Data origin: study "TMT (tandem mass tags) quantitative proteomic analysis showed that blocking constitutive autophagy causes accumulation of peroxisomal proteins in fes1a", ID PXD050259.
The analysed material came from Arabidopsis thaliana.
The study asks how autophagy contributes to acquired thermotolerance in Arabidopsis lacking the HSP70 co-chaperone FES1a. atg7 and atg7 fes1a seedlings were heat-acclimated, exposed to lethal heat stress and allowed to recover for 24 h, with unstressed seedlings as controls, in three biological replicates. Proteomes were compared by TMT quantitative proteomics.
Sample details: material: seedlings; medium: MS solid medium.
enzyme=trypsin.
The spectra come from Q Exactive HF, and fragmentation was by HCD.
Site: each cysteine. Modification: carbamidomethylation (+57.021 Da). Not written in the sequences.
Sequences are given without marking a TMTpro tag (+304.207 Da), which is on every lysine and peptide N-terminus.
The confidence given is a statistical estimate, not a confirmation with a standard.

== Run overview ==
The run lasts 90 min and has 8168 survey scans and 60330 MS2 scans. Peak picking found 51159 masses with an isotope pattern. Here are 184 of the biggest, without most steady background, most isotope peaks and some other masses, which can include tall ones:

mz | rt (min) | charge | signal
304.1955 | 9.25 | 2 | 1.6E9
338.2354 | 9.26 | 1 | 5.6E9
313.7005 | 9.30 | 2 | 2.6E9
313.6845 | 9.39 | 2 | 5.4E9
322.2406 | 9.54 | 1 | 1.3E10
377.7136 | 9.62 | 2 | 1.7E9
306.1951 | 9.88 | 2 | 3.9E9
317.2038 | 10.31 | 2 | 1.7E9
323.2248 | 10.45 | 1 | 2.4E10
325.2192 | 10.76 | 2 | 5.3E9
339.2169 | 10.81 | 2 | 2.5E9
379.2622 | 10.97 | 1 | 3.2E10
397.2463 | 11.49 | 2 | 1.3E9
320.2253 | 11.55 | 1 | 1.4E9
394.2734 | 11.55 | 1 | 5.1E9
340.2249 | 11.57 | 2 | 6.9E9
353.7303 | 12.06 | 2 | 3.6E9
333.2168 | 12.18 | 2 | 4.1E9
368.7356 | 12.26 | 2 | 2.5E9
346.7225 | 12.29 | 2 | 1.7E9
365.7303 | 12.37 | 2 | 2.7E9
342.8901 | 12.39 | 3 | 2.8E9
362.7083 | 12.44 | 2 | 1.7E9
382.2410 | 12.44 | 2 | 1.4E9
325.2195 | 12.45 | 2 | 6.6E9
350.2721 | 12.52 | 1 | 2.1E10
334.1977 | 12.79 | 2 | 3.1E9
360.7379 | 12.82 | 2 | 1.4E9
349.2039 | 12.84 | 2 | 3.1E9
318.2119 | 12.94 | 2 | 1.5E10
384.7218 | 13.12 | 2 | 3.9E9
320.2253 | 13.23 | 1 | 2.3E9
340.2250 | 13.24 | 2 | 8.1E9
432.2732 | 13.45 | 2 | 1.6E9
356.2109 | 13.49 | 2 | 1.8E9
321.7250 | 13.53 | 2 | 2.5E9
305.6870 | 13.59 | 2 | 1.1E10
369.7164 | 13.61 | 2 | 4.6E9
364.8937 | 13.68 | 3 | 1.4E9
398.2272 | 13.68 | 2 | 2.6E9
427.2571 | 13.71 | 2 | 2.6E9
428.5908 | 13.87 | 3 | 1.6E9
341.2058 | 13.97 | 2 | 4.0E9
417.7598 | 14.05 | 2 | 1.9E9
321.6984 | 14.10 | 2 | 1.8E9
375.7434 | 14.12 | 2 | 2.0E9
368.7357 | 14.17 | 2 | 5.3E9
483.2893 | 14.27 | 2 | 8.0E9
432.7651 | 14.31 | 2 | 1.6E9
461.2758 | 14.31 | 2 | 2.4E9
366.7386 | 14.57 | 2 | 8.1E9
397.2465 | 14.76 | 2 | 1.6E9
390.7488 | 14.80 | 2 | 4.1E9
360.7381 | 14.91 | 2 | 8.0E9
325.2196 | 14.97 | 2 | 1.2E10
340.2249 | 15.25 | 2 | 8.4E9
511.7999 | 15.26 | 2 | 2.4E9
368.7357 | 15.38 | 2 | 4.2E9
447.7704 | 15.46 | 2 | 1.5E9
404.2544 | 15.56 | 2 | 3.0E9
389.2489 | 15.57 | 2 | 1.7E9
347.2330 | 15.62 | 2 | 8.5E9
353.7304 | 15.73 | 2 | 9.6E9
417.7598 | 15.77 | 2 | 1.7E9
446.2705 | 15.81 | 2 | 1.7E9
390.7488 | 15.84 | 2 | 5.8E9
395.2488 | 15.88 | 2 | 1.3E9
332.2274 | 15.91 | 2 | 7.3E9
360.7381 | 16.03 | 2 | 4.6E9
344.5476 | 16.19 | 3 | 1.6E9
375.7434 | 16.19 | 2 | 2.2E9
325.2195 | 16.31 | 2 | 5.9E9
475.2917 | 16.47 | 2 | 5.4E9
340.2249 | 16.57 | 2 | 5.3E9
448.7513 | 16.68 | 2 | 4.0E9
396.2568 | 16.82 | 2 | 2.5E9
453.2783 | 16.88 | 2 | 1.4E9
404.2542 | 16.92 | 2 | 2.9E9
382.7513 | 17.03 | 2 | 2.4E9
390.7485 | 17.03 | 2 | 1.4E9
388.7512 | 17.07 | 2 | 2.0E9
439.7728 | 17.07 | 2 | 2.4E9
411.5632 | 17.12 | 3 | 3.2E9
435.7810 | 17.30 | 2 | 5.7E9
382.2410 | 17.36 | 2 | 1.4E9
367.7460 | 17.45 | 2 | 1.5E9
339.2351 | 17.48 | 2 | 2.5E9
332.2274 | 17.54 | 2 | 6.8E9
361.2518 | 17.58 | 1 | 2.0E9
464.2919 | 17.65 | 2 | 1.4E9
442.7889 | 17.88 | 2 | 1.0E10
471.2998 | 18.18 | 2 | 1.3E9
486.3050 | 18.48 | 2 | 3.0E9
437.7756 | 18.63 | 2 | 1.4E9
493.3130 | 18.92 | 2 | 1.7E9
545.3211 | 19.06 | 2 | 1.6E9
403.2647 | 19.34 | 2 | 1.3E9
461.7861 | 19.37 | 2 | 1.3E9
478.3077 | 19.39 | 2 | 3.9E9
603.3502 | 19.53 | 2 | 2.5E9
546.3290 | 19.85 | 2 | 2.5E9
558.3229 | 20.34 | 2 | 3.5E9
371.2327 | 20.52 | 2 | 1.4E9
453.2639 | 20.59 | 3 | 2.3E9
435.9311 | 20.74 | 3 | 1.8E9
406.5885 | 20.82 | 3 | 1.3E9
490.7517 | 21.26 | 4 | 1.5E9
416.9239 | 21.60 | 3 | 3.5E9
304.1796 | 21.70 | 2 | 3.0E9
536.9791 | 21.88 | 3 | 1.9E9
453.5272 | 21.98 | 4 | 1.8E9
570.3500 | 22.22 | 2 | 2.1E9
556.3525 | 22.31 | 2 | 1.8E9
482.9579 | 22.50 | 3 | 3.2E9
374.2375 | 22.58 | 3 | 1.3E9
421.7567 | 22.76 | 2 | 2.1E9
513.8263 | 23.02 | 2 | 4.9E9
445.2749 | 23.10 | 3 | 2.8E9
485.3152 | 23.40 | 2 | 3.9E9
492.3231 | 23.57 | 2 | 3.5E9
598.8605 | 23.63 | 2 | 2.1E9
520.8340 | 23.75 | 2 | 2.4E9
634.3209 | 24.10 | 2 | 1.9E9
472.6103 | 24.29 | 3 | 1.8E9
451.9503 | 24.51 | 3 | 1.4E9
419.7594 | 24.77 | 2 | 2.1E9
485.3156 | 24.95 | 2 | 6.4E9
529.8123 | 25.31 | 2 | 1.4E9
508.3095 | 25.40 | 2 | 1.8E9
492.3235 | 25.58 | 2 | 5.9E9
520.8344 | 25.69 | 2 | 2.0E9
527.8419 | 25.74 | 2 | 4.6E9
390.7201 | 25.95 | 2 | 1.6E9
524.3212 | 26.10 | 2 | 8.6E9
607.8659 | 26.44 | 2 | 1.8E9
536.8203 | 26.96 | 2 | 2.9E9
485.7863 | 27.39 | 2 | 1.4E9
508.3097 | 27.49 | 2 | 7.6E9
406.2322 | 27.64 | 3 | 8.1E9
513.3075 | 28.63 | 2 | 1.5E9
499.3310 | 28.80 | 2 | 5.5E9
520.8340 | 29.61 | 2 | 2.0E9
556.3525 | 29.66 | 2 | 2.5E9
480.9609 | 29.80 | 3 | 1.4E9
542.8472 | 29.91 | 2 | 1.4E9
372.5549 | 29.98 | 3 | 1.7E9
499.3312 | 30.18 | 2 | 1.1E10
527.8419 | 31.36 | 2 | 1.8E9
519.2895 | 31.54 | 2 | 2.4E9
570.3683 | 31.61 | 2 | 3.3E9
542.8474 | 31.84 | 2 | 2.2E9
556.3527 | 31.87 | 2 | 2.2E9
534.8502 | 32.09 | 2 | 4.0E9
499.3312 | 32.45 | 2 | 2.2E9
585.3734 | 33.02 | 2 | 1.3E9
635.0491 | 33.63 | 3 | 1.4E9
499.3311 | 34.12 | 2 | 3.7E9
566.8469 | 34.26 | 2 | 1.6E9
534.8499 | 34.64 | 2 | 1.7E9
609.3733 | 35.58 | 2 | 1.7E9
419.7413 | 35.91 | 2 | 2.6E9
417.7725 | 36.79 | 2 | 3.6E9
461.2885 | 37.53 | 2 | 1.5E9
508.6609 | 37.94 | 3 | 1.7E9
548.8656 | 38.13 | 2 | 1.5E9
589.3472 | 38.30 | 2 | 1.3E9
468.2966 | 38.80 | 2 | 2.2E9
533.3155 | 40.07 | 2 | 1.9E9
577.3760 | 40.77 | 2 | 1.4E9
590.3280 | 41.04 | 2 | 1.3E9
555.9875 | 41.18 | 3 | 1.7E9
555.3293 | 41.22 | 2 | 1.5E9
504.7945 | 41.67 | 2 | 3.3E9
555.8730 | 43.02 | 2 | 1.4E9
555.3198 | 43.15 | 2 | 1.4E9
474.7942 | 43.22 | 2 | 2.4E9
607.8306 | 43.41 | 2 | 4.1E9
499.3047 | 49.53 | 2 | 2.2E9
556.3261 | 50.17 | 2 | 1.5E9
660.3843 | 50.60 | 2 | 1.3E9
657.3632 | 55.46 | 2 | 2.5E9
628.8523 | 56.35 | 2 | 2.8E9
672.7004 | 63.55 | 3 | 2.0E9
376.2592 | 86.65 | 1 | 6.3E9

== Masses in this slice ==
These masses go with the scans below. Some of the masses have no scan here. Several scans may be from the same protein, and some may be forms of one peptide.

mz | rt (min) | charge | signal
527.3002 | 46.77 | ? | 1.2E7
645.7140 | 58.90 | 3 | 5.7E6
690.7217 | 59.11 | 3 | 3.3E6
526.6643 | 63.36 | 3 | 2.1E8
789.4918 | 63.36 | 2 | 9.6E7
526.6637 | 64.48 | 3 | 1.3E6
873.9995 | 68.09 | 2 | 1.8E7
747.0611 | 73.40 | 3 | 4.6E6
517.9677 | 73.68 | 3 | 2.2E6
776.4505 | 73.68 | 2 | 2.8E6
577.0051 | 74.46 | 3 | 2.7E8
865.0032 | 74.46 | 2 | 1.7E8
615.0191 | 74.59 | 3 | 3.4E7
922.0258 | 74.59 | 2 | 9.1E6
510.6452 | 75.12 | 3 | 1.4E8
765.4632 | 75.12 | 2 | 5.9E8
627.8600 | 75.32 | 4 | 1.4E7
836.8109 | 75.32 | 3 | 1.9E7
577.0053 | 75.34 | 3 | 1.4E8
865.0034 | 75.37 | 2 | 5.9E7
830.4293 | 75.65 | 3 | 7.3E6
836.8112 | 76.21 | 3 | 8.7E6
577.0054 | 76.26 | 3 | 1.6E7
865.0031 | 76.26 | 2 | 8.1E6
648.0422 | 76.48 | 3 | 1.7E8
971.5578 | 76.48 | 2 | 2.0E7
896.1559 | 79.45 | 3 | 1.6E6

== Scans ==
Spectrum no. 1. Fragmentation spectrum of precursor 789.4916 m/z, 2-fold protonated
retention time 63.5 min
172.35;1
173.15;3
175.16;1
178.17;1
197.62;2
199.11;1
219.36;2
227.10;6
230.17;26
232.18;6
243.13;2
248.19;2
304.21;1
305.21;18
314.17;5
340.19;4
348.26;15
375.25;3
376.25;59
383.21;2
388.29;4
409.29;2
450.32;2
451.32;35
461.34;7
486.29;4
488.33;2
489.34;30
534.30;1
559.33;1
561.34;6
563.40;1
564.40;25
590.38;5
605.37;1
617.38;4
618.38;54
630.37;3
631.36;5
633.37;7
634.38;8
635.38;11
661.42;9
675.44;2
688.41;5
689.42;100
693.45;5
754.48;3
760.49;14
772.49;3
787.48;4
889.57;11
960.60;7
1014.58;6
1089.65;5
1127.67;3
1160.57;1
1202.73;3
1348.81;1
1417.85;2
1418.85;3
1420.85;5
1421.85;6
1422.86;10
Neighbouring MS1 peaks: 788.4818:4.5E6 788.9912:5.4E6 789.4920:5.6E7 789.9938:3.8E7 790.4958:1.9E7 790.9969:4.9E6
Identified fragments:
m/z 451.32: y1
m/z 564.40: y2
m/z 693.45: y3
m/z 889.57: y5
m/z 960.60: y6
m/z 1089.65: y7
m/z 1202.73: y8
m/z 376.25: b1
m/z 489.34: b2
m/z 618.38: b3
m/z 689.42: b4
m/z 1014.58: b7
m/z 1127.67: b8
m/z 675.44: y3-H2O
m/z 772.49: y4-H2O
m/z 348.26: a1
m/z 461.34: a2
m/z 590.38: a3
m/z 661.42: a4
m/z 199.11: int PE-CO
m/z 227.10: int PE
m/z 243.13: int IE
m/z 314.17: int IEA
m/z 340.19: int PEL
m/z 305.21: whole tag
Proposed sequence: AIEAVPELK
Probability correct: 99%
Source protein: Large ribosomal subunit protein eL6y (RPL6B, Q9C9C6) (or a close relative)

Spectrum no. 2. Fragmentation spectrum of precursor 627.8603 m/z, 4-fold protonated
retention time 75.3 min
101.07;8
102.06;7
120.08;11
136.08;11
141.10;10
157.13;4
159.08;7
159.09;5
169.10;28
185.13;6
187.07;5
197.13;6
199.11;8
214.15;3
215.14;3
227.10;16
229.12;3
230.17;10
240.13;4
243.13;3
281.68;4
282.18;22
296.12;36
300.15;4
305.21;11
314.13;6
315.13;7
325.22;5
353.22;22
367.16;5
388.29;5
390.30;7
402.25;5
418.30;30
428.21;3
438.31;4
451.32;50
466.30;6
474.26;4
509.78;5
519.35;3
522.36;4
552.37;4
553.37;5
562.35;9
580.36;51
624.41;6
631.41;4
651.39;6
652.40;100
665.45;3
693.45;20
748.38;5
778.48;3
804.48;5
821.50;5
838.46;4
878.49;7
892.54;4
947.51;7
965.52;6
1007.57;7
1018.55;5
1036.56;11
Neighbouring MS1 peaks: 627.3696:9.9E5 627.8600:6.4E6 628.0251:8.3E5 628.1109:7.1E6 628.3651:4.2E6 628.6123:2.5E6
Identified fragments:
m/z 451.32: y1
m/z 580.36: y2
m/z 693.45: y3
m/z 821.50: y4
m/z 892.54: y5
m/z 1007.57: y6
m/z 418.30: b1
m/z 652.40: b3
m/z 878.49: b5
m/z 965.52: b6
m/z 1036.56: b7
m/z 562.35: y2-H2O
m/z 281.68: y2-H2O²⁺
m/z 804.48: y4-NH3
m/z 402.25: y4-H2O²⁺
m/z 947.51: b6-H2O
m/z 1018.55: b7-H2O
m/z 390.30: a1
m/z 553.37: a2
m/z 624.41: a3
m/z 141.10: int AP-CO
m/z 157.13: int AL-CO
m/z 159.08: int SA
m/z 169.10: int AP
m/z 185.13: int AL
m/z 187.07: int N(deam)A
m/z 199.11: int PE-CO
m/z 215.14: int IE-CO
m/z 227.10: int PE
m/z 229.12: int LN(deam)
m/z 240.13: int APA
m/z 243.13: int IE
m/z 282.18: int PAL
m/z 296.12: int PES-H2O
m/z 300.15: int ALN(deam)
m/z 314.13: int PES
m/z 315.13: int N(deam)AQ
m/z 353.22: int APAL
m/z 428.21: int LN(deam)AQ
m/z 466.30: int PALAL
m/z 101.07: Q immonium
m/z 102.06: E immonium
m/z 136.08: Y immonium
m/z 305.21: whole tag
Proposed sequence: LYAPESAPALALN(deam)AQIEK
Probability correct: 90%
Source protein: Photosystem I reaction center subunit III, chloroplastic (PSAF, Q9SHE8)

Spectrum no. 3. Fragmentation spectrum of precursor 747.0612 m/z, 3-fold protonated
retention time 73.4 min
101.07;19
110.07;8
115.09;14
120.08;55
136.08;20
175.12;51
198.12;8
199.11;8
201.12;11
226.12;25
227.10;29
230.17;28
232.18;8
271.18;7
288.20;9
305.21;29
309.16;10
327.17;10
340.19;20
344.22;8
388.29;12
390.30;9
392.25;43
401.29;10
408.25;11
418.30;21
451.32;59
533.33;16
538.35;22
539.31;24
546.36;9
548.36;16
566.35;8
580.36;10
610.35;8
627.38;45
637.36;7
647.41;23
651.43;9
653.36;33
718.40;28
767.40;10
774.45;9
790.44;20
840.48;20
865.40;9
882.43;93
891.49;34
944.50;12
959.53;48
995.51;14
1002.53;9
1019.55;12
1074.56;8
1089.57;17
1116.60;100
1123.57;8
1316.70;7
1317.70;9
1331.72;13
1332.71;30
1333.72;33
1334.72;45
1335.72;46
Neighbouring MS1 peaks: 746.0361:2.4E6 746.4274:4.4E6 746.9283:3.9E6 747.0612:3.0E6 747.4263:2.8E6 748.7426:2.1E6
Identified fragments:
m/z 175.12: y1
m/z 288.20: y2
m/z 401.29: y3
m/z 627.38: y5
m/z 790.44: y6
m/z 891.49: y7
m/z 1019.55: y8
m/z 1116.60: y9
m/z 392.25: b1
m/z 539.31: b2
m/z 653.36: b3
m/z 767.40: b4
m/z 882.43: b5
m/z 995.51: b6
m/z 1123.57: b7
m/z 271.18: y2-NH3
m/z 610.35: y5-NH3
m/z 1002.53: y8-NH3
m/z 865.40: b5-NH3
m/z 198.12: int QP-CO
m/z 199.11: int PE-CO
m/z 226.12: int QP
m/z 227.10: int PE
m/z 309.16: int PQT-H2O
m/z 327.17: int PQT
m/z 340.19: int PEI
m/z 101.07: Q immonium
m/z 120.08: F immonium
m/z 136.08: Y immonium
m/z 305.21: whole tag
Proposed sequence: SFNNDLQPQTYPEILR
Probability correct: 99%
Source protein: Probable pre-mRNA-splicing factor ATP-dependent RNA helicase DEAH2 (At3g62310, Q9LZQ9) (or a close relative)
Probably mixed in: LDGQPELFIR [z=2] - b2 533.33, b4 718.40, y6 774.45, b6 944.50, y8 959.53, y9 1074.56

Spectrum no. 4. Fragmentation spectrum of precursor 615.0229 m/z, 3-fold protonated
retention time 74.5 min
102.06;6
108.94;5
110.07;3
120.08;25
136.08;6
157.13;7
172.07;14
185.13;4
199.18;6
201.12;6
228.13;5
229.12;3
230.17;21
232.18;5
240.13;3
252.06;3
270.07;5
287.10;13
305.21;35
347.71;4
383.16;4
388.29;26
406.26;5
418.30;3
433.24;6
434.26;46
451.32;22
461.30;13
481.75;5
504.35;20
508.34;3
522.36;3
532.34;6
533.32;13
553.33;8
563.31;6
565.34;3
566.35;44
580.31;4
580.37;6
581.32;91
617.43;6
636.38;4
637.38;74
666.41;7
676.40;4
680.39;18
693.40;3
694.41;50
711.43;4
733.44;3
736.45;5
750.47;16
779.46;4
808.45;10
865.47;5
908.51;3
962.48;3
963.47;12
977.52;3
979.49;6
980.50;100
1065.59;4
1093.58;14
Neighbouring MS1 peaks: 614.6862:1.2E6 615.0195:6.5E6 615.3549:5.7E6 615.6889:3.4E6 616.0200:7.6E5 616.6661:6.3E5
Identified fragments:
m/z 566.35: y2
m/z 637.38: y3
m/z 750.47: y4
m/z 434.26: b1
m/z 581.32: b2
m/z 694.41: b3
m/z 808.45: b4
m/z 865.47: b5
m/z 980.50: b6
m/z 1093.58: b7
m/z 733.44: y4-NH3
m/z 563.31: b2-H2O
m/z 676.40: b3-H2O
m/z 962.48: b6-H2O
m/z 963.47: b6-NH3
m/z 406.26: a1
m/z 553.33: a2
m/z 666.41: a3
m/z 1065.59: a7
m/z 157.13: int IA-CO
m/z 172.07: int NG
m/z 185.13: int IA
m/z 201.12: int DL-CO
m/z 228.13: int LN
m/z 229.12: int DL
m/z 287.10: int NGD
m/z 504.35: int AK
m/z 617.43: int IAK
m/z 102.06: E immonium
m/z 120.08: F immonium
m/z 305.21: whole tag
Proposed sequence: EFLNGDLIAKD
Probability correct: 99%
Source protein: Photosystem I reaction center subunit III, chloroplastic (PSAF, Q9SHE8)

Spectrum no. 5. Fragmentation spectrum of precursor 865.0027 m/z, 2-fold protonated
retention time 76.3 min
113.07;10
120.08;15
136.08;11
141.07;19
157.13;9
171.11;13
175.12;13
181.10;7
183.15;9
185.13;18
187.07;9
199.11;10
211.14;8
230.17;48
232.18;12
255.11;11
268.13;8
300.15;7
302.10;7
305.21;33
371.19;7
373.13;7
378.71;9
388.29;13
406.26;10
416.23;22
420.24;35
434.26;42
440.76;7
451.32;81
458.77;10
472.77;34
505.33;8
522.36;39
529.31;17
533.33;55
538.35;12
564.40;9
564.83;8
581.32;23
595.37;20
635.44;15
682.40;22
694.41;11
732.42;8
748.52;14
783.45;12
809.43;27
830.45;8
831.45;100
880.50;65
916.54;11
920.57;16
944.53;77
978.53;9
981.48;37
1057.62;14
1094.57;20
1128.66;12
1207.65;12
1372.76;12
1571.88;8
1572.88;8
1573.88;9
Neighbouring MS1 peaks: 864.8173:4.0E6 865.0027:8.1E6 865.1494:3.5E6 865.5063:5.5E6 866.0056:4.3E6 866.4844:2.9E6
Relative to scan 4, the neutral mass is about 114.06 Da lighter. Shared peaks include that scan's b1, b2 and b3.
Identified fragments:
m/z 451.32: y1
m/z 522.36: y2
m/z 635.44: y3
m/z 748.52: y4
m/z 920.57: y6
m/z 434.26: b1
m/z 581.32: b2
m/z 694.41: b3
m/z 809.43: b4
m/z 981.48: b6
m/z 1094.57: b7
m/z 1207.65: b8
m/z 505.33: y2-NH3
m/z 406.26: a1
m/z 120.08: F immonium
m/z 305.21: whole tag
Proposed sequence: EFLN(deam)GDLIAK
Probability correct: 99%
Source protein: Photosystem I reaction center subunit III, chloroplastic (PSAF, Q9SHE8)

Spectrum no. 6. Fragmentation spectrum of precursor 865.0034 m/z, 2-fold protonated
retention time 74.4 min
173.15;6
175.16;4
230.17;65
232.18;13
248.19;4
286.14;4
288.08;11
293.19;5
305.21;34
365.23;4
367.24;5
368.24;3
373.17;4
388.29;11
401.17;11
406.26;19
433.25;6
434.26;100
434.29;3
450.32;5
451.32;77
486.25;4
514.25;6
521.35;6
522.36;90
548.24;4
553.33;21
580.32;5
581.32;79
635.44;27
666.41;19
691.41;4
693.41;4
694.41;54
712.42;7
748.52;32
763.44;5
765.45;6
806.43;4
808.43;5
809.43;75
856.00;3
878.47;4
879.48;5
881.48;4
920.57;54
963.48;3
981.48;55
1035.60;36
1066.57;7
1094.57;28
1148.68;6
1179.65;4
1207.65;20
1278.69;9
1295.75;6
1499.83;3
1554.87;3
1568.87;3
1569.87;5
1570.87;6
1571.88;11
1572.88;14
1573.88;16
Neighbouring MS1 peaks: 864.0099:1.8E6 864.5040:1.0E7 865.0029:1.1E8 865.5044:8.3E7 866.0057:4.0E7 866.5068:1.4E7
The same precursor as scan 5, but 2 min earlier. Recurring here: that scan's b6, b7, b8, y1, y2, y3, y4 and y6.
Identified fragments:
m/z 451.32: y1
m/z 522.36: y2
m/z 635.44: y3
m/z 748.52: y4
m/z 920.57: y6
m/z 1035.60: y7
m/z 1148.68: y8
m/z 1295.75: y9
m/z 434.26: b1
m/z 581.32: b2
m/z 694.41: b3
m/z 809.43: b4
m/z 981.48: b6
m/z 1094.57: b7
m/z 1207.65: b8
m/z 1278.69: b9
m/z 434.29: y1-NH3
m/z 963.48: b6-H2O
m/z 406.26: a1
m/z 553.33: a2
m/z 666.41: a3
m/z 1066.57: a7
m/z 1179.65: a8
m/z 856.00: precursor-H2O²⁺
m/z 286.14: int LN(deam)G
m/z 288.08: int N(deam)GD
m/z 401.17: int LN(deam)GD
m/z 305.21: whole tag
Proposed sequence: EFLN(deam)GDLIAK
Probability correct: 99%
Source protein: Photosystem I reaction center subunit III, chloroplastic (PSAF, Q9SHE8)

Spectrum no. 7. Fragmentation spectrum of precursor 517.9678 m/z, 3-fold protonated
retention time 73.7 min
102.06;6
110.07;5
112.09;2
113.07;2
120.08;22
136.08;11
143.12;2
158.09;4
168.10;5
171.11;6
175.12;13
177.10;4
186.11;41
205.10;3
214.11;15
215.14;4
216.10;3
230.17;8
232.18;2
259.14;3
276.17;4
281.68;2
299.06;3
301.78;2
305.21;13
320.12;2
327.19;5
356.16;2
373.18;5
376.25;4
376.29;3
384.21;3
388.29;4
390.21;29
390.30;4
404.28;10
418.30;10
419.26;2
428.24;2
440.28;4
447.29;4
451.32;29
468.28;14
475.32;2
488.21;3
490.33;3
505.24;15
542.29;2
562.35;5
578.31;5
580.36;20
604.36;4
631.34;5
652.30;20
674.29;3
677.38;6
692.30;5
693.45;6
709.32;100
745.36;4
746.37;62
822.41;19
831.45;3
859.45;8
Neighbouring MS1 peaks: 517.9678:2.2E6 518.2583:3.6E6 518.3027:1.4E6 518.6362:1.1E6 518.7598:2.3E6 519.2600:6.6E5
Identified fragments:
m/z 451.32: y1
m/z 580.36: y2
m/z 693.45: y3
m/z 468.28: b1
m/z 631.34: b2
m/z 746.37: b3
m/z 859.45: b4
m/z 562.35: y2-H2O
m/z 281.68: y2-H2O²⁺
m/z 440.28: a1
m/z 831.45: a4
m/z 102.06: E immonium
m/z 136.08: Y immonium
m/z 305.21: whole tag
Proposed sequence: YYDILEK
Probability correct: 99%
Source protein: Probable pre-mRNA-splicing factor ATP-dependent RNA helicase DEAH2 (At3g62310, Q9LZQ9)

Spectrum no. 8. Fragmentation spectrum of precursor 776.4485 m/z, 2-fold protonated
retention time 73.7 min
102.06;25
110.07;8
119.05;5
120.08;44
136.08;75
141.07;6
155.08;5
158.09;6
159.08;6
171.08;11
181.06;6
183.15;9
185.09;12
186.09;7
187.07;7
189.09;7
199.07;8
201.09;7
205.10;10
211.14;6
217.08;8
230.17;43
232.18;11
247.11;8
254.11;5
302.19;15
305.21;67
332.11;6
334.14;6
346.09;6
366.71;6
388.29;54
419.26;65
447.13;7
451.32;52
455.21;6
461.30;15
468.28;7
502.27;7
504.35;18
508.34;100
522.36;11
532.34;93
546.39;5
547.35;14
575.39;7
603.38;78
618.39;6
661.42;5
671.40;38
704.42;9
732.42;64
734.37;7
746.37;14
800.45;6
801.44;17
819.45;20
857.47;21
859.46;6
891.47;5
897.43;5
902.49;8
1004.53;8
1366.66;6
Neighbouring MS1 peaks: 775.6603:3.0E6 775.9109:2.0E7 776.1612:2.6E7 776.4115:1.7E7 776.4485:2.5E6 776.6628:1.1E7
The same neutral mass as scan 7, at another charge and at about the same time. Shared peaks include that scan's b1, b3, b4 and y1.
Identified fragments:
m/z 451.32: y1
m/z 468.28: b1
m/z 746.37: b3
m/z 859.46: b4
m/z 102.06: E immonium
m/z 136.08: Y immonium
m/z 305.21: whole tag
Proposed sequence: YYDILEK
Probability correct: 90%
Source protein: Probable pre-mRNA-splicing factor ATP-dependent RNA helicase DEAH2 (At3g62310, Q9LZQ9)

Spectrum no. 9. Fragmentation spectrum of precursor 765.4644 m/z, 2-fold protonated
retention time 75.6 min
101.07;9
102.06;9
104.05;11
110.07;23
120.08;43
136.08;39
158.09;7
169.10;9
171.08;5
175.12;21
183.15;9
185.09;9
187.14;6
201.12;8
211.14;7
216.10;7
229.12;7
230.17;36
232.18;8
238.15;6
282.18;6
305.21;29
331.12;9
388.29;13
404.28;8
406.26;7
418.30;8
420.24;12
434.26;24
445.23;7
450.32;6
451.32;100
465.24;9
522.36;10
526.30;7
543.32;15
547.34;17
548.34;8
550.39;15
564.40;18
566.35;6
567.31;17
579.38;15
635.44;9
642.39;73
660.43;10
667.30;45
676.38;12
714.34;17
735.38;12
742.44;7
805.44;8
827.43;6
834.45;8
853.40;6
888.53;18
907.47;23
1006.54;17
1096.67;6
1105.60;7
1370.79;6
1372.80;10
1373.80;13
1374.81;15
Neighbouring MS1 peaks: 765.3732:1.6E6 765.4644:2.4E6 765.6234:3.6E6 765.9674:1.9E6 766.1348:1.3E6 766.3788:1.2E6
Identified fragments:
m/z 175.12: y1
m/z 543.32: y5
m/z 642.39: y6
m/z 1096.67: y10
m/z 434.26: b1
m/z 547.34: b2
m/z 660.43: b3
m/z 888.53: b5
m/z 158.09: y1-NH3
m/z 526.30: y5-NH3
m/z 406.26: a1
m/z 282.18: int PLA
m/z 102.06: E immonium
m/z 305.21: whole tag
Proposed sequence: EIIIDVPLASR
Probability correct: 99%
Source protein: Photosystem I reaction center subunit III, chloroplastic (PSAF, Q9SHE8)

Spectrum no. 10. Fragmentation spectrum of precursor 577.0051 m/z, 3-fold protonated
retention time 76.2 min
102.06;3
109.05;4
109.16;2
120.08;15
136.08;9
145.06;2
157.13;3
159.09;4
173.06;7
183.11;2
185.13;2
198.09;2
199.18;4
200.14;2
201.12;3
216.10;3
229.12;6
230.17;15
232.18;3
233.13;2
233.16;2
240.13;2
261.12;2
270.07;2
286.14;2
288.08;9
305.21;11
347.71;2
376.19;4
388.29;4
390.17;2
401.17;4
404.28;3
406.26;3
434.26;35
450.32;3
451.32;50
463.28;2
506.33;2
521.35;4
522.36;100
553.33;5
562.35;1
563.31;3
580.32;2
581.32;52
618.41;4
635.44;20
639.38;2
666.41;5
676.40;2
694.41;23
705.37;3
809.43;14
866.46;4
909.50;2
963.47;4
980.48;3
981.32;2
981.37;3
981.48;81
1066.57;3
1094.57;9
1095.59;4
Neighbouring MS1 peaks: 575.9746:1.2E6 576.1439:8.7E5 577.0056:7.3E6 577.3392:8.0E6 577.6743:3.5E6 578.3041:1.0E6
Same neutral mass as scan 6, in a different charge state, but 2 min later. Shared peaks include that scan's b2, b3, b4, b6, b7, y1, y2 and y3.
Identified fragments:
m/z 451.32: y1
m/z 522.36: y2
m/z 635.44: y3
m/z 434.26: b1
m/z 581.32: b2
m/z 694.41: b3
m/z 809.43: b4
m/z 866.46: b5
m/z 981.48: b6
m/z 1094.57: b7
m/z 618.41: y3-NH3
m/z 563.31: b2-H2O
m/z 676.40: b3-H2O
m/z 963.47: b6-H2O
m/z 406.26: a1
m/z 553.33: a2
m/z 666.41: a3
m/z 1066.57: a7
m/z 145.06: int N(deam)G-CO
m/z 157.13: int IA-CO
m/z 173.06: int N(deam)G
m/z 185.13: int IA
m/z 201.12: int LN(deam)-CO
m/z 229.12: int LN(deam)
m/z 286.14: int LN(deam)G
m/z 288.08: int N(deam)GD
m/z 376.19: int FLN(deam)
m/z 401.17: int LN(deam)GD
m/z 102.06: E immonium
m/z 120.08: F immonium
m/z 305.21: whole tag
Proposed sequence: EFLN(deam)GDLIAK
Probability correct: 99%
Source protein: Photosystem I reaction center subunit III, chloroplastic (PSAF, Q9SHE8)

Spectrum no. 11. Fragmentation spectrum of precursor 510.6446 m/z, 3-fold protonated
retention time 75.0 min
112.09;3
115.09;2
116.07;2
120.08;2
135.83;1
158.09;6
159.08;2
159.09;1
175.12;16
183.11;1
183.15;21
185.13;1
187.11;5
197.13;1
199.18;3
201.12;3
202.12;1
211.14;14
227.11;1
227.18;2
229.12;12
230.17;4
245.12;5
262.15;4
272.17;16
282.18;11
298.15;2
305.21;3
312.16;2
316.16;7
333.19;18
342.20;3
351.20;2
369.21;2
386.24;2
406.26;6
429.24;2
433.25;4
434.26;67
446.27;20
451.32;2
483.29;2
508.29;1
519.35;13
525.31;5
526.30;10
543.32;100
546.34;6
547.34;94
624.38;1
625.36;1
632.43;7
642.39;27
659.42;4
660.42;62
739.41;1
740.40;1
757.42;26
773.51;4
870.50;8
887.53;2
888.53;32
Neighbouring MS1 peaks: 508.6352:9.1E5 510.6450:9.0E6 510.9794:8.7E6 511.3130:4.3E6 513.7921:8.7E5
Same neutral mass as scan 9, in a different charge state. The peaks in common include that scan's b1, b2, b3, b5, y1, y5 and y6.
Identified fragments:
m/z 175.12: y1
m/z 262.15: y2
m/z 333.19: y3
m/z 446.27: y4
m/z 543.32: y5
m/z 272.17: y5²⁺
m/z 642.39: y6
m/z 757.42: y7
m/z 870.50: y8
m/z 434.26: b1
m/z 547.34: b2
m/z 660.42: b3
m/z 773.51: b4
m/z 888.53: b5
m/z 158.09: y1-NH3
m/z 245.12: y2-NH3
m/z 316.16: y3-NH3
m/z 429.24: y4-NH3
m/z 525.31: y5-H2O
m/z 526.30: y5-NH3
m/z 624.38: y6-H2O
m/z 625.36: y6-NH3
m/z 739.41: y7-H2O
m/z 740.40: y7-NH3
m/z 483.29: y9-H2O²⁺
m/z 406.26: a1
m/z 519.35: a2
m/z 632.43: a3
m/z 159.08: int AS
m/z 183.15: int PL-CO
m/z 185.13: int LA
m/z 197.13: int VP
m/z 199.18: int II-CO
m/z 201.12: int ID-CO
m/z 211.14: int PL
m/z 227.18: int II
m/z 229.12: int ID
m/z 282.18: int PLA
m/z 312.16: int DVP
m/z 342.20: int IID
m/z 369.21: int PLAS
m/z 112.09: R-NH3 immonium
m/z 305.21: whole tag
Proposed sequence: EIIIDVPLASR
Probability correct: 99%
Source protein: Photosystem I reaction center subunit III, chloroplastic (PSAF, Q9SHE8)

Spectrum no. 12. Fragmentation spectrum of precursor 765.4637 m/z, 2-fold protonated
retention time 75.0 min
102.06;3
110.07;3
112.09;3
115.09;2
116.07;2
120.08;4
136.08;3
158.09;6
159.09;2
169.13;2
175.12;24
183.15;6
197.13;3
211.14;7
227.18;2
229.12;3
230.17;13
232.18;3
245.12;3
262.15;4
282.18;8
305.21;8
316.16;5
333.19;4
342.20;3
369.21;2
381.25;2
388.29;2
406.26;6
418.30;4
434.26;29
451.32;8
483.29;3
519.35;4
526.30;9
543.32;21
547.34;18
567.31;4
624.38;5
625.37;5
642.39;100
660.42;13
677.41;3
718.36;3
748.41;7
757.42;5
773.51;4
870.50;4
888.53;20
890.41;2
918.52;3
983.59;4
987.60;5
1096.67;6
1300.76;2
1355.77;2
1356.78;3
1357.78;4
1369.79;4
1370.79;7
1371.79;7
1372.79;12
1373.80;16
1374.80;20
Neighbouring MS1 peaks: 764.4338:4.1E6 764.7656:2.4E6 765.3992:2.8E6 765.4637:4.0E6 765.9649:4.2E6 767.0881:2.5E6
The same neutral mass as scan 11, in a different charge state and at about the same time. The peaks in common include that scan's b5, y1, y2, y3, y5, y6, y7 and y8.
Identified fragments:
m/z 175.12: y1
m/z 262.15: y2
m/z 333.19: y3
m/z 543.32: y5
m/z 642.39: y6
m/z 757.42: y7
m/z 870.50: y8
m/z 983.59: y9
m/z 1096.67: y10
m/z 434.26: b1
m/z 547.34: b2
m/z 660.42: b3
m/z 773.51: b4
m/z 888.53: b5
m/z 987.60: b6
m/z 158.09: y1-NH3
m/z 245.12: y2-NH3
m/z 316.16: y3-NH3
m/z 526.30: y5-NH3
m/z 624.38: y6-H2O
m/z 625.37: y6-NH3
m/z 483.29: y9-H2O²⁺
m/z 406.26: a1
m/z 519.35: a2
m/z 169.13: int VP-CO
m/z 183.15: int PL-CO
m/z 197.13: int VP
m/z 211.14: int PL
m/z 227.18: int II
m/z 229.12: int ID
m/z 282.18: int PLA
m/z 342.20: int IID
m/z 369.21: int PLAS
m/z 381.25: int VPLA
m/z 102.06: E immonium
m/z 112.09: R-NH3 immonium
m/z 305.21: whole tag
Proposed sequence: EIIIDVPLASR
Probability correct: 99%
Source protein: Photosystem I reaction center subunit III, chloroplastic (PSAF, Q9SHE8)

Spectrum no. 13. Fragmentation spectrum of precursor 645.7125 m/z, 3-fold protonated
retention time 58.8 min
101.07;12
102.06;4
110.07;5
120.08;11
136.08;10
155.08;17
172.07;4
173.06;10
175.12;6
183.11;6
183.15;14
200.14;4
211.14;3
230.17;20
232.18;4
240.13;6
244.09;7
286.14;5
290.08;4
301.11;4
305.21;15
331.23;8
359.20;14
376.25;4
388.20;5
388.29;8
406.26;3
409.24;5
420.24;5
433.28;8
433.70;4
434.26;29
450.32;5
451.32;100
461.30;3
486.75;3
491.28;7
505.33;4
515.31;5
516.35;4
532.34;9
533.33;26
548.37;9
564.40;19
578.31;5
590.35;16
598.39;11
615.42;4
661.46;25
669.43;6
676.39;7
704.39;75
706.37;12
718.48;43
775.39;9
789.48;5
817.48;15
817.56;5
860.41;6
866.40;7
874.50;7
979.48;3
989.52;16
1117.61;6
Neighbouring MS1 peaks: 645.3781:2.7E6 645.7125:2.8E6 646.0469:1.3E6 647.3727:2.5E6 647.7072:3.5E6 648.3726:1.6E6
Identified fragments:
m/z 451.32: y1
m/z 564.40: y2
m/z 661.46: y3
m/z 331.23: y3²⁺
m/z 718.48: y4
m/z 434.26: b1
m/z 533.33: b2
m/z 590.35: b3
m/z 704.39: b4
m/z 874.50: b6
m/z 989.52: b7
m/z 515.31: b2-H2O
m/z 406.26: a1
m/z 505.33: a2
m/z 676.39: a4
m/z 155.08: int GP
m/z 172.07: int GN
m/z 173.06: int GD
m/z 183.15: int PI-CO
m/z 211.14: int PI
m/z 244.09: int DQ
m/z 286.14: int LGD
m/z 301.11: int GDQ
m/z 101.07: Q immonium
m/z 102.06: E immonium
m/z 305.21: whole tag
Proposed sequence: EVGNLGDQVGPIK with an M+1 precursor
Probability correct: 99%
Source protein: Probable pre-mRNA-splicing factor ATP-dependent RNA helicase DEAH2 (At3g62310, Q9LZQ9)

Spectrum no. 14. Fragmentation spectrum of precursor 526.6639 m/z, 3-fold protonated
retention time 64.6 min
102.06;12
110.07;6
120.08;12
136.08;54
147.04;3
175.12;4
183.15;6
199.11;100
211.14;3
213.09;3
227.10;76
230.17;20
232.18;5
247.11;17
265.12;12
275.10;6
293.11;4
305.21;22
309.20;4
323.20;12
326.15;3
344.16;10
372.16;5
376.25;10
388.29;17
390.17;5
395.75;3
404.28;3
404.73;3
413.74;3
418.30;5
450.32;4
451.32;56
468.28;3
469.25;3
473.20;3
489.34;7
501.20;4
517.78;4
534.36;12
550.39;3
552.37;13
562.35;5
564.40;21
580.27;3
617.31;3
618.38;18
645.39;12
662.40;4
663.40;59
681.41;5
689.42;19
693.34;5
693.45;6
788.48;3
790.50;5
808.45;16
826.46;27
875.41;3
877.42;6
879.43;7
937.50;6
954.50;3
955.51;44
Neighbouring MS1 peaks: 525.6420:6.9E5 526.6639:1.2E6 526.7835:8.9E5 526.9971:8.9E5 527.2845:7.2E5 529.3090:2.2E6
Same neutral mass as scan 1, at another charge. The peaks in common include scan 1's b1, b2, b3, b4, y1, y2 and y3.
Identified fragments:
m/z 451.32: y1
m/z 564.40: y2
m/z 693.45: y3
m/z 790.50: y4
m/z 395.75: y4²⁺
m/z 376.25: b1
m/z 489.34: b2
m/z 618.38: b3
m/z 689.42: b4
m/z 788.48: b5
m/z 102.06: E immonium
m/z 305.21: whole tag
Proposed sequence: AIEAVPELK
Probability correct: 99%
Source protein: Large ribosomal subunit protein eL6y (RPL6B, Q9C9C6) (or a close relative)

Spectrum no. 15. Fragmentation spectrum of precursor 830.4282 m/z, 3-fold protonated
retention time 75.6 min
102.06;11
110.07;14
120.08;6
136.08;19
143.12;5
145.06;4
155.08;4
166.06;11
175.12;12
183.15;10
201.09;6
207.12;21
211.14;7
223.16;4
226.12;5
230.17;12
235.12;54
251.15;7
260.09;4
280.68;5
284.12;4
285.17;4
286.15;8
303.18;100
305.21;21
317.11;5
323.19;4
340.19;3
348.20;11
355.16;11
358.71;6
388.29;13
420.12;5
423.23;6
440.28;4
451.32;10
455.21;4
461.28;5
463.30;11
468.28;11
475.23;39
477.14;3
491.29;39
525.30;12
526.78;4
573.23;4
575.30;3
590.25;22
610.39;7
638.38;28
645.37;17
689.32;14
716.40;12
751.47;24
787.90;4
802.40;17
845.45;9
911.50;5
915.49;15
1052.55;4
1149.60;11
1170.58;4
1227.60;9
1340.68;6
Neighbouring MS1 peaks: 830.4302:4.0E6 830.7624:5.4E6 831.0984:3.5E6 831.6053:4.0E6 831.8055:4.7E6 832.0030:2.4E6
Identified fragments:
m/z 175.12: y1
m/z 303.18: y2
m/z 475.23: y4
m/z 590.25: y5
m/z 689.32: y6
m/z 802.40: y7
m/z 915.49: y8
m/z 1052.55: y9
m/z 526.78: y9²⁺
m/z 1149.60: y10
m/z 575.30: y10²⁺
m/z 468.28: b1
m/z 525.30: b2
m/z 638.38: b3
m/z 751.47: b4
m/z 911.50: b5
m/z 1170.58: b8
m/z 1227.60: b9
m/z 1340.68: b10
m/z 787.90: b12²⁺
m/z 285.17: y2-H2O
m/z 286.15: y2-NH3
m/z 573.23: y5-NH3
m/z 440.28: a1
m/z 610.39: a3
m/z 145.06: int GS
m/z 183.15: int LP-CO
m/z 207.12: int PH-CO
m/z 211.14: int LP
m/z 223.16: int HL-CO
m/z 235.12: int PH
m/z 251.15: int HL
m/z 260.09: int GSD
m/z 317.11: int GSDG
m/z 348.20: int LPH
m/z 420.12: int CGSD
m/z 461.28: int LPHL
m/z 463.30: int HLIV
m/z 110.07: H immonium
m/z 136.08: Y immonium
m/z 305.21: whole tag
Proposed sequence: YGLLCGSDGLPHLIVN(deam)GDQR
Probability correct: 99%
Source protein: Photosystem I reaction center subunit III, chloroplastic (PSAF, Q9SHE8)

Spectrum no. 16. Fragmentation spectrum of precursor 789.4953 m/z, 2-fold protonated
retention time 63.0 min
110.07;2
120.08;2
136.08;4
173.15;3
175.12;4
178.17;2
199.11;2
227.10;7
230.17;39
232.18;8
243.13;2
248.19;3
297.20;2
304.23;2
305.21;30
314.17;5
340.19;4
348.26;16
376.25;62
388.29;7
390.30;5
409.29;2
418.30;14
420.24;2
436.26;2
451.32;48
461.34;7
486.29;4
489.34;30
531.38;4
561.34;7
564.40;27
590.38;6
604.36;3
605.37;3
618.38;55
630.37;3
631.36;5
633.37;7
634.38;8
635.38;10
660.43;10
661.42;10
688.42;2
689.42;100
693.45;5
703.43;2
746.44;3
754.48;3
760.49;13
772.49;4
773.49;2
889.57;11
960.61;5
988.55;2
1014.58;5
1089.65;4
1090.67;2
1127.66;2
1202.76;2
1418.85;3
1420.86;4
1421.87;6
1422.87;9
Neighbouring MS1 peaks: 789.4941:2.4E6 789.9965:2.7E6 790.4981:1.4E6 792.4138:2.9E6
Same neutral mass as scan 14, in a different charge state, but 2 min earlier. Recurring here: that scan's b1, b2, b3, b4, y1, y2 and y3.
Identified fragments:
m/z 451.32: y1
m/z 564.40: y2
m/z 693.45: y3
m/z 889.57: y5
m/z 960.61: y6
m/z 1089.65: y7
m/z 376.25: b1
m/z 489.34: b2
m/z 618.38: b3
m/z 689.42: b4
m/z 1014.58: b7
m/z 1127.66: b8
m/z 772.49: y4-H2O
m/z 348.26: a1
m/z 461.34: a2
m/z 590.38: a3
m/z 661.42: a4
m/z 199.11: int PE-CO
m/z 227.10: int PE
m/z 243.13: int IE
m/z 314.17: int IEA
m/z 340.19: int PEL
m/z 305.21: whole tag
Proposed sequence: AIEAVPELK
Probability correct: 99%
Source protein: Large ribosomal subunit protein eL6y (RPL6B, Q9C9C6) (or a close relative)

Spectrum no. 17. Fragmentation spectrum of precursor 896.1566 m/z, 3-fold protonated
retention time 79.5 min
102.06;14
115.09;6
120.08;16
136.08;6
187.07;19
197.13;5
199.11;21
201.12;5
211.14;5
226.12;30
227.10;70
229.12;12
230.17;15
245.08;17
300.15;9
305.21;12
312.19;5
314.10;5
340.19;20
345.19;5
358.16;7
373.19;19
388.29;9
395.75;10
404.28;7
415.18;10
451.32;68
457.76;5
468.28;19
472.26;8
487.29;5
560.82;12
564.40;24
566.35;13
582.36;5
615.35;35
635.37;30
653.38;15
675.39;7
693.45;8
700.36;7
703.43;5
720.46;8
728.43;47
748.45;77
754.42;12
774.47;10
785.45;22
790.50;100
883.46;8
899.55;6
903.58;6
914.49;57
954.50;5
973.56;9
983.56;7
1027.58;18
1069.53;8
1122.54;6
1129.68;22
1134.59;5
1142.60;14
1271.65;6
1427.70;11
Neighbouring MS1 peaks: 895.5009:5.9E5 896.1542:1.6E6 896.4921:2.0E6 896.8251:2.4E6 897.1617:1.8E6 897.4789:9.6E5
Identified fragments:
m/z 451.32: y1
m/z 566.35: y2
m/z 653.38: y3
m/z 754.42: y4
m/z 954.50: y6
m/z 1069.53: y7
m/z 635.37: b3
m/z 748.45: b4
m/z 973.56: b6
m/z 720.46: a4
m/z 300.15: int IDA
m/z 373.19: int PQF
m/z 415.18: int VDAE
m/z 472.26: int PQFV
m/z 700.36: int PQFVID
m/z 102.06: E immonium
m/z 120.08: F immonium
m/z 305.21: whole tag
Proposed sequence: TTQIPQFVIDAVDAETSDK
Probability correct: 99%
Source protein: Probable pre-mRNA-splicing factor ATP-dependent RNA helicase DEAH2 (At3g62310, Q9LZQ9)

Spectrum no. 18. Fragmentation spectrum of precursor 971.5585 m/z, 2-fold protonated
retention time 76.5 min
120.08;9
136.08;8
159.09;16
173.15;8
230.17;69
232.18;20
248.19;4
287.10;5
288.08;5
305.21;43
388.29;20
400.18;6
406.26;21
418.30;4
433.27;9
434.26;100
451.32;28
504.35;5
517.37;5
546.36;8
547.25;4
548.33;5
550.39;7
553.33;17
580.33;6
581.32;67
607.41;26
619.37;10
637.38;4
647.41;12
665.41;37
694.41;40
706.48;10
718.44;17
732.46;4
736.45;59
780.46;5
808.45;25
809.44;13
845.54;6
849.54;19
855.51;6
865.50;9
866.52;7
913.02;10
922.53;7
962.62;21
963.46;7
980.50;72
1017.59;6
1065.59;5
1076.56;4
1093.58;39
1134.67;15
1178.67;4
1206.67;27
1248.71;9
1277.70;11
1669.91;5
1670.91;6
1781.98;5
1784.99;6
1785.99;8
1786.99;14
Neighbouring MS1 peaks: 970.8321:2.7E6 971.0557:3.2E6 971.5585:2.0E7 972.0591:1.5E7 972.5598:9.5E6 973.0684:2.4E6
Relative to scan 4, this peptide measures about 99.06 Da heavier. The peaks in common include that scan's b1, b2, b3, b4, b6 and b7. Moved by the same mass: scan 4's y2 to 665.41 (y3 here), y3 to 736.45 (y4 here), y4 to 849.54 (y5 here).
Identified fragments:
m/z 665.41: y3
m/z 736.45: y4
m/z 849.54: y5
m/z 962.62: y6
m/z 1134.67: y8
m/z 1248.71: y9
m/z 434.26: b1
m/z 581.32: b2
m/z 694.41: b3
m/z 808.45: b4
m/z 980.50: b6
m/z 1093.58: b7
m/z 1206.67: b8
m/z 1277.70: b9
m/z 855.51: b10²⁺
m/z 913.02: b11²⁺
m/z 647.41: y3-H2O
m/z 718.44: y4-H2O
m/z 963.46: b6-NH3
m/z 1076.56: b7-NH3
m/z 406.26: a1
m/z 553.33: a2
m/z 780.46: a4
m/z 1065.59: a7
m/z 1178.67: a8
m/z 287.10: int NGD
m/z 400.18: int LNGD
m/z 504.35: int AK
m/z 548.33: int KD
m/z 619.37: int AKD
m/z 732.46: int IAKD
m/z 120.08: F immonium
m/z 305.21: whole tag
Proposed sequence: EFLNGDLIAKDV
Probability correct: 99%
Source protein: Photosystem I reaction center subunit III, chloroplastic (PSAF, Q9SHE8)

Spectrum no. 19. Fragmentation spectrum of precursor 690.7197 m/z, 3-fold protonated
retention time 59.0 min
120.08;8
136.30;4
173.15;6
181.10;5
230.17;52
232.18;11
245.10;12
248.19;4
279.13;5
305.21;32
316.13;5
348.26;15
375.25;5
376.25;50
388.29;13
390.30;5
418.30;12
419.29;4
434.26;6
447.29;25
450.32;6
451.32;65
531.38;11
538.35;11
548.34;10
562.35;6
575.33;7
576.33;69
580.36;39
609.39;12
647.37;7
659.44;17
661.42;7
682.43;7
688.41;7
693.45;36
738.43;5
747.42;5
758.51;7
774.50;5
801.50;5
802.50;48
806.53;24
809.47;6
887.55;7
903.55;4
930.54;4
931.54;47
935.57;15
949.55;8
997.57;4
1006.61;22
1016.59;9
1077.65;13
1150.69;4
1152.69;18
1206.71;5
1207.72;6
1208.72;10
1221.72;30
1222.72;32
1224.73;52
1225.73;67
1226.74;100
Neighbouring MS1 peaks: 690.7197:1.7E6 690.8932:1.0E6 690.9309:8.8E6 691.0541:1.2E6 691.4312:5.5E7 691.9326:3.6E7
Identified fragments: none
Proposed sequence: unknown

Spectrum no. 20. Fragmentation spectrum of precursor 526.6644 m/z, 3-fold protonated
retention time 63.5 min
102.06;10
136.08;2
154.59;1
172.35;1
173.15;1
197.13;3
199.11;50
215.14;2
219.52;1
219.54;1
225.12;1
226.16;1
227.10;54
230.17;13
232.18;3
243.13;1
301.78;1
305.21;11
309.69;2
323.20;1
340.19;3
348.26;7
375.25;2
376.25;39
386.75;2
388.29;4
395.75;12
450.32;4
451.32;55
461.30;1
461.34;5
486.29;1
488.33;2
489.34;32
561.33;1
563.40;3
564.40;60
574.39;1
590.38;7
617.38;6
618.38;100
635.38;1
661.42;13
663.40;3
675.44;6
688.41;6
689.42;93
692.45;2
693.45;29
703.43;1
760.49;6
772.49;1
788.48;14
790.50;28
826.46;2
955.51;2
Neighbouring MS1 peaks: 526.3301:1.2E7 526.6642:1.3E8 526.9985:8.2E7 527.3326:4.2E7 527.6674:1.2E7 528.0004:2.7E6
The same precursor as scan 14. Shared peaks include that scan's b3, b4, b5, y1, y2, y3, y4 and y4²⁺.
Identified fragments:
m/z 451.32: y1
m/z 226.16: y1²⁺
m/z 564.40: y2
m/z 693.45: y3
m/z 790.50: y4
m/z 395.75: y4²⁺
m/z 376.25: b1
m/z 489.34: b2
m/z 618.38: b3
m/z 689.42: b4
m/z 788.48: b5
m/z 675.44: y3-H2O
m/z 772.49: y4-H2O
m/z 386.75: y4-H2O²⁺
m/z 348.26: a1
m/z 461.34: a2
m/z 590.38: a3
m/z 661.42: a4
m/z 760.49: a5
m/z 197.13: int VP
m/z 199.11: int PE-CO
m/z 215.14: int IE-CO
m/z 225.12: int IE-H2O
m/z 227.10: int PE
m/z 243.13: int IE
m/z 340.19: int PEL
m/z 102.06: E immonium
m/z 305.21: whole tag
Proposed sequence: AIEAVPELK
Probability correct: 99%
Source protein: Large ribosomal subunit protein eL6y (RPL6B, Q9C9C6) (or a close relative)

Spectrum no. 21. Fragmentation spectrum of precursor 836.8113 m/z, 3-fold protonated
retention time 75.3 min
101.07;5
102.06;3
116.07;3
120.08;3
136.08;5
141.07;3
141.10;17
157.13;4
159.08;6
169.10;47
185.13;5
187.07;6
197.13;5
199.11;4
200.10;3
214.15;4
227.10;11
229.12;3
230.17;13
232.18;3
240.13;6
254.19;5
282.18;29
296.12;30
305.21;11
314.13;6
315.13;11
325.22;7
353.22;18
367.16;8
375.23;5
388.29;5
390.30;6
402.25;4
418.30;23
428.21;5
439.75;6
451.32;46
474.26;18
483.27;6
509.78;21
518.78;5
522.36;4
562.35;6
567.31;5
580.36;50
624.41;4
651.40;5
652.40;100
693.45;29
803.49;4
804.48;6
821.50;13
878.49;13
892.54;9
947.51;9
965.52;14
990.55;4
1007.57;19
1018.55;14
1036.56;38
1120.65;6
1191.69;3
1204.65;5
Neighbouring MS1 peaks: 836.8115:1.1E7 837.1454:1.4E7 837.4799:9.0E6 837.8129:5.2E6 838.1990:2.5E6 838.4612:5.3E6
Same neutral mass as scan 2, in a different charge state and at about the same time. Shared peaks include that scan's b6, b7, y1, y2, y3, y4, y5 and y6.
Identified fragments:
m/z 451.32: y1
m/z 580.36: y2
m/z 693.45: y3
m/z 821.50: y4
m/z 892.54: y5
m/z 1007.57: y6
m/z 1120.65: y7
m/z 1191.69: y8
m/z 418.30: b1
m/z 652.40: b3
m/z 878.49: b5
m/z 965.52: b6
m/z 1036.56: b7
m/z 1204.65: b9
m/z 562.35: y2-H2O
m/z 803.49: y4-H2O
m/z 804.48: y4-NH3
m/z 402.25: y4-H2O²⁺
m/z 990.55: y6-NH3
m/z 947.51: b6-H2O
m/z 1018.55: b7-H2O
m/z 390.30: a1
m/z 624.41: a3
m/z 141.07: int SA-H2O
m/z 141.10: int AP-CO
m/z 157.13: int AL-CO
m/z 159.08: int SA
m/z 169.10: int AP
m/z 185.13: int AL
m/z 187.07: int N(deam)A
m/z 199.11: int PE-CO
m/z 200.10: int AQ
m/z 227.10: int PE
m/z 229.12: int LN(deam)
m/z 240.13: int APA
m/z 282.18: int PAL
m/z 296.12: int PES-H2O
m/z 314.13: int PES
m/z 315.13: int N(deam)AQ
m/z 353.22: int APAL
m/z 428.21: int LN(deam)AQ
m/z 101.07: Q immonium
m/z 102.06: E immonium
m/z 136.08: Y immonium
m/z 305.21: whole tag
Proposed sequence: LYAPESAPALALN(deam)AQIEK
Probability correct: 99%
Source protein: Photosystem I reaction center subunit III, chloroplastic (PSAF, Q9SHE8)

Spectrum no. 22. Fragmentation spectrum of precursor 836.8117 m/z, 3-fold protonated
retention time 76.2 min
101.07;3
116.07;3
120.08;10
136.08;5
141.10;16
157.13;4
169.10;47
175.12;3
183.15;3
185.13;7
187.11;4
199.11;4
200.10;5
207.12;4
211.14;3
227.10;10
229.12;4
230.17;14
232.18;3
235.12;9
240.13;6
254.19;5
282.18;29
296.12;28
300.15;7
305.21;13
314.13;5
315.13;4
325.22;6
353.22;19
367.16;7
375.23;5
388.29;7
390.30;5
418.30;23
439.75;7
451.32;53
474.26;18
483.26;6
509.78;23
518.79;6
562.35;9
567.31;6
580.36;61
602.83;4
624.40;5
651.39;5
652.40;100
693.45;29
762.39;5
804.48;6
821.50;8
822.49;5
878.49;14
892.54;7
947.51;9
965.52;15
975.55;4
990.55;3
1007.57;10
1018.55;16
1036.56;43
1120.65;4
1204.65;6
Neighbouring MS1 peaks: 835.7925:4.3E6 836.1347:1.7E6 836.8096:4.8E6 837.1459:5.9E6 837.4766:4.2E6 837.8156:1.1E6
The same neutral mass as scan 2, at another charge. Shared peaks include scan 2's b6, b7, y1, y2, y3, y4, y5 and y6.
Identified fragments:
m/z 451.32: y1
m/z 580.36: y2
m/z 693.45: y3
m/z 821.50: y4
m/z 892.54: y5
m/z 1007.57: y6
m/z 1120.65: y7
m/z 418.30: b1
m/z 652.40: b3
m/z 878.49: b5
m/z 965.52: b6
m/z 1036.56: b7
m/z 1204.65: b9
m/z 562.35: y2-H2O
m/z 804.48: y4-NH3
m/z 990.55: y6-NH3
m/z 947.51: b6-H2O
m/z 1018.55: b7-H2O
m/z 390.30: a1
m/z 624.40: a3
m/z 141.10: int AP-CO
m/z 157.13: int AL-CO
m/z 169.10: int AP
m/z 185.13: int AL
m/z 199.11: int PE-CO
m/z 200.10: int AQ
m/z 227.10: int PE
m/z 229.12: int LN(deam)
m/z 240.13: int APA
m/z 282.18: int PAL
m/z 296.12: int PES-H2O
m/z 300.15: int ALN(deam)
m/z 314.13: int PES
m/z 315.13: int N(deam)AQ
m/z 353.22: int APAL
m/z 101.07: Q immonium
m/z 136.08: Y immonium
m/z 305.21: whole tag
Proposed sequence: LYAPESAPALALN(deam)AQIEK
Probability correct: 98%
Source protein: Photosystem I reaction center subunit III, chloroplastic (PSAF, Q9SHE8)

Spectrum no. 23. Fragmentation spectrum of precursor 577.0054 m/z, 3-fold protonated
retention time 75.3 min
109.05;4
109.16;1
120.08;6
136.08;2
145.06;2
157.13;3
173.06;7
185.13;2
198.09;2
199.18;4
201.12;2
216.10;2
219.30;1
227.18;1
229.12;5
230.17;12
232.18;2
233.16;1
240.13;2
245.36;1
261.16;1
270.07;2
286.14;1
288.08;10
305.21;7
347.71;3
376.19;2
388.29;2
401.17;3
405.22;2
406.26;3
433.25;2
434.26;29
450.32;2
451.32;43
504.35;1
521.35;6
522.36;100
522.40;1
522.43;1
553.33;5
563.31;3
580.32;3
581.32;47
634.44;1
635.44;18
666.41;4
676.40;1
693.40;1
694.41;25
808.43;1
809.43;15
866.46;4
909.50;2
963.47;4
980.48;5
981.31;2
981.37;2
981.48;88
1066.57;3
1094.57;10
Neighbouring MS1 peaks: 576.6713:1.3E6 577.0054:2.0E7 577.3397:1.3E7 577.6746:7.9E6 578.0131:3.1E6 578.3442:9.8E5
The same precursor as scan 10. Recurring here: that scan's b3, b4, b5, b6, b7, y1, y2 and y3.
Identified fragments:
m/z 451.32: y1
m/z 522.36: y2
m/z 635.44: y3
m/z 434.26: b1
m/z 581.32: b2
m/z 694.41: b3
m/z 809.43: b4
m/z 866.46: b5
m/z 981.48: b6
m/z 1094.57: b7
m/z 504.35: y2-H2O
m/z 563.31: b2-H2O
m/z 676.40: b3-H2O
m/z 963.47: b6-H2O
m/z 406.26: a1
m/z 553.33: a2
m/z 666.41: a3
m/z 1066.57: a7
m/z 145.06: int N(deam)G-CO
m/z 157.13: int IA-CO
m/z 173.06: int N(deam)G
m/z 185.13: int IA
m/z 199.18: int LI-CO
m/z 201.12: int LN(deam)-CO
m/z 227.18: int LI
m/z 229.12: int LN(deam)
m/z 233.16: int FL-CO
m/z 261.16: int FL
m/z 286.14: int LN(deam)G
m/z 288.08: int N(deam)GD
m/z 376.19: int FLN(deam)
m/z 401.17: int LN(deam)GD
m/z 120.08: F immonium
m/z 305.21: whole tag
Proposed sequence: EFLN(deam)GDLIAK
Probability correct: 99%
Source protein: Photosystem I reaction center subunit III, chloroplastic (PSAF, Q9SHE8)

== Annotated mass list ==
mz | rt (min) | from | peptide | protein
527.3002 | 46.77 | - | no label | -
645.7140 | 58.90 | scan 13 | EVGNLGDQVGPIK with an M+1 precursor | At3g62310
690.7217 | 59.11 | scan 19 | no label | -
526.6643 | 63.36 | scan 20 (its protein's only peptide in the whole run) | AIEAVPELK | RPL6B (or a close relative) (rests on one peptide)
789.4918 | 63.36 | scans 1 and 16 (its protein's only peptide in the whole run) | AIEAVPELK | RPL6B (or a close relative) (rests on one peptide)
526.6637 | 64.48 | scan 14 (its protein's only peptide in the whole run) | AIEAVPELK | RPL6B (or a close relative) (rests on one peptide)
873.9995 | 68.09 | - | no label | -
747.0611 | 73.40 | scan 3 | SFNNDLQPQTYPEILR | At3g62310 (or a close relative)
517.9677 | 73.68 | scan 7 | YYDILEK | At3g62310
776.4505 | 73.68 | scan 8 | YYDILEK | At3g62310
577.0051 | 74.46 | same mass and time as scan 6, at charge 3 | EFLN(deam)GDLIAK | PSAF
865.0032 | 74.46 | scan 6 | EFLN(deam)GDLIAK | PSAF
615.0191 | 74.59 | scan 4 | EFLNGDLIAKD | PSAF
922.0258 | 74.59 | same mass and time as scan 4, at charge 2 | EFLNGDLIAKD | PSAF
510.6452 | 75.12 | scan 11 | EIIIDVPLASR | PSAF
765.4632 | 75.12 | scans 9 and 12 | EIIIDVPLASR | PSAF
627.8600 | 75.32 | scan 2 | LYAPESAPALALN(deam)AQIEK | PSAF
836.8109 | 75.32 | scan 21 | LYAPESAPALALN(deam)AQIEK | PSAF
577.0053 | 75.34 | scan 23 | EFLN(deam)GDLIAK | PSAF
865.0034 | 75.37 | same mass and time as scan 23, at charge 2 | EFLN(deam)GDLIAK | PSAF
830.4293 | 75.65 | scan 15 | YGLLCGSDGLPHLIVN(deam)GDQR | PSAF
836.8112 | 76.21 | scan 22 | LYAPESAPALALN(deam)AQIEK | PSAF
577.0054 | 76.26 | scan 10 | EFLN(deam)GDLIAK | PSAF
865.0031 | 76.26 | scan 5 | EFLN(deam)GDLIAK | PSAF
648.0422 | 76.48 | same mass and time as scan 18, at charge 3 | EFLNGDLIAKDV | PSAF
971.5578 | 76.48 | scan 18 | EFLNGDLIAKDV | PSAF
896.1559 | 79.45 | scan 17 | TTQIPQFVIDAVDAETSDK | At3g62310

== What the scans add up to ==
- Scans 2, 4, 5, 6, 9, 10, 11, 12, 15, 18, 21, 22 and 23: 6 peptides of Photosystem I reaction center subunit III, chloroplastic (PSAF, Q9SHE8). These scans cover residues 98-115, 126-145, 185-195 and 210-221 of its 221 residues.
- Scans 3, 7, 8, 13 and 17: 4 peptides of Probable pre-mRNA-splicing factor ATP-dependent RNA helicase DEAH2 (At3g62310, Q9LZQ9). These scans cover residues 51-57, 91-109, 298-310 and 416-431 of its 726 residues. 1 of the peptides could also come from a close relative.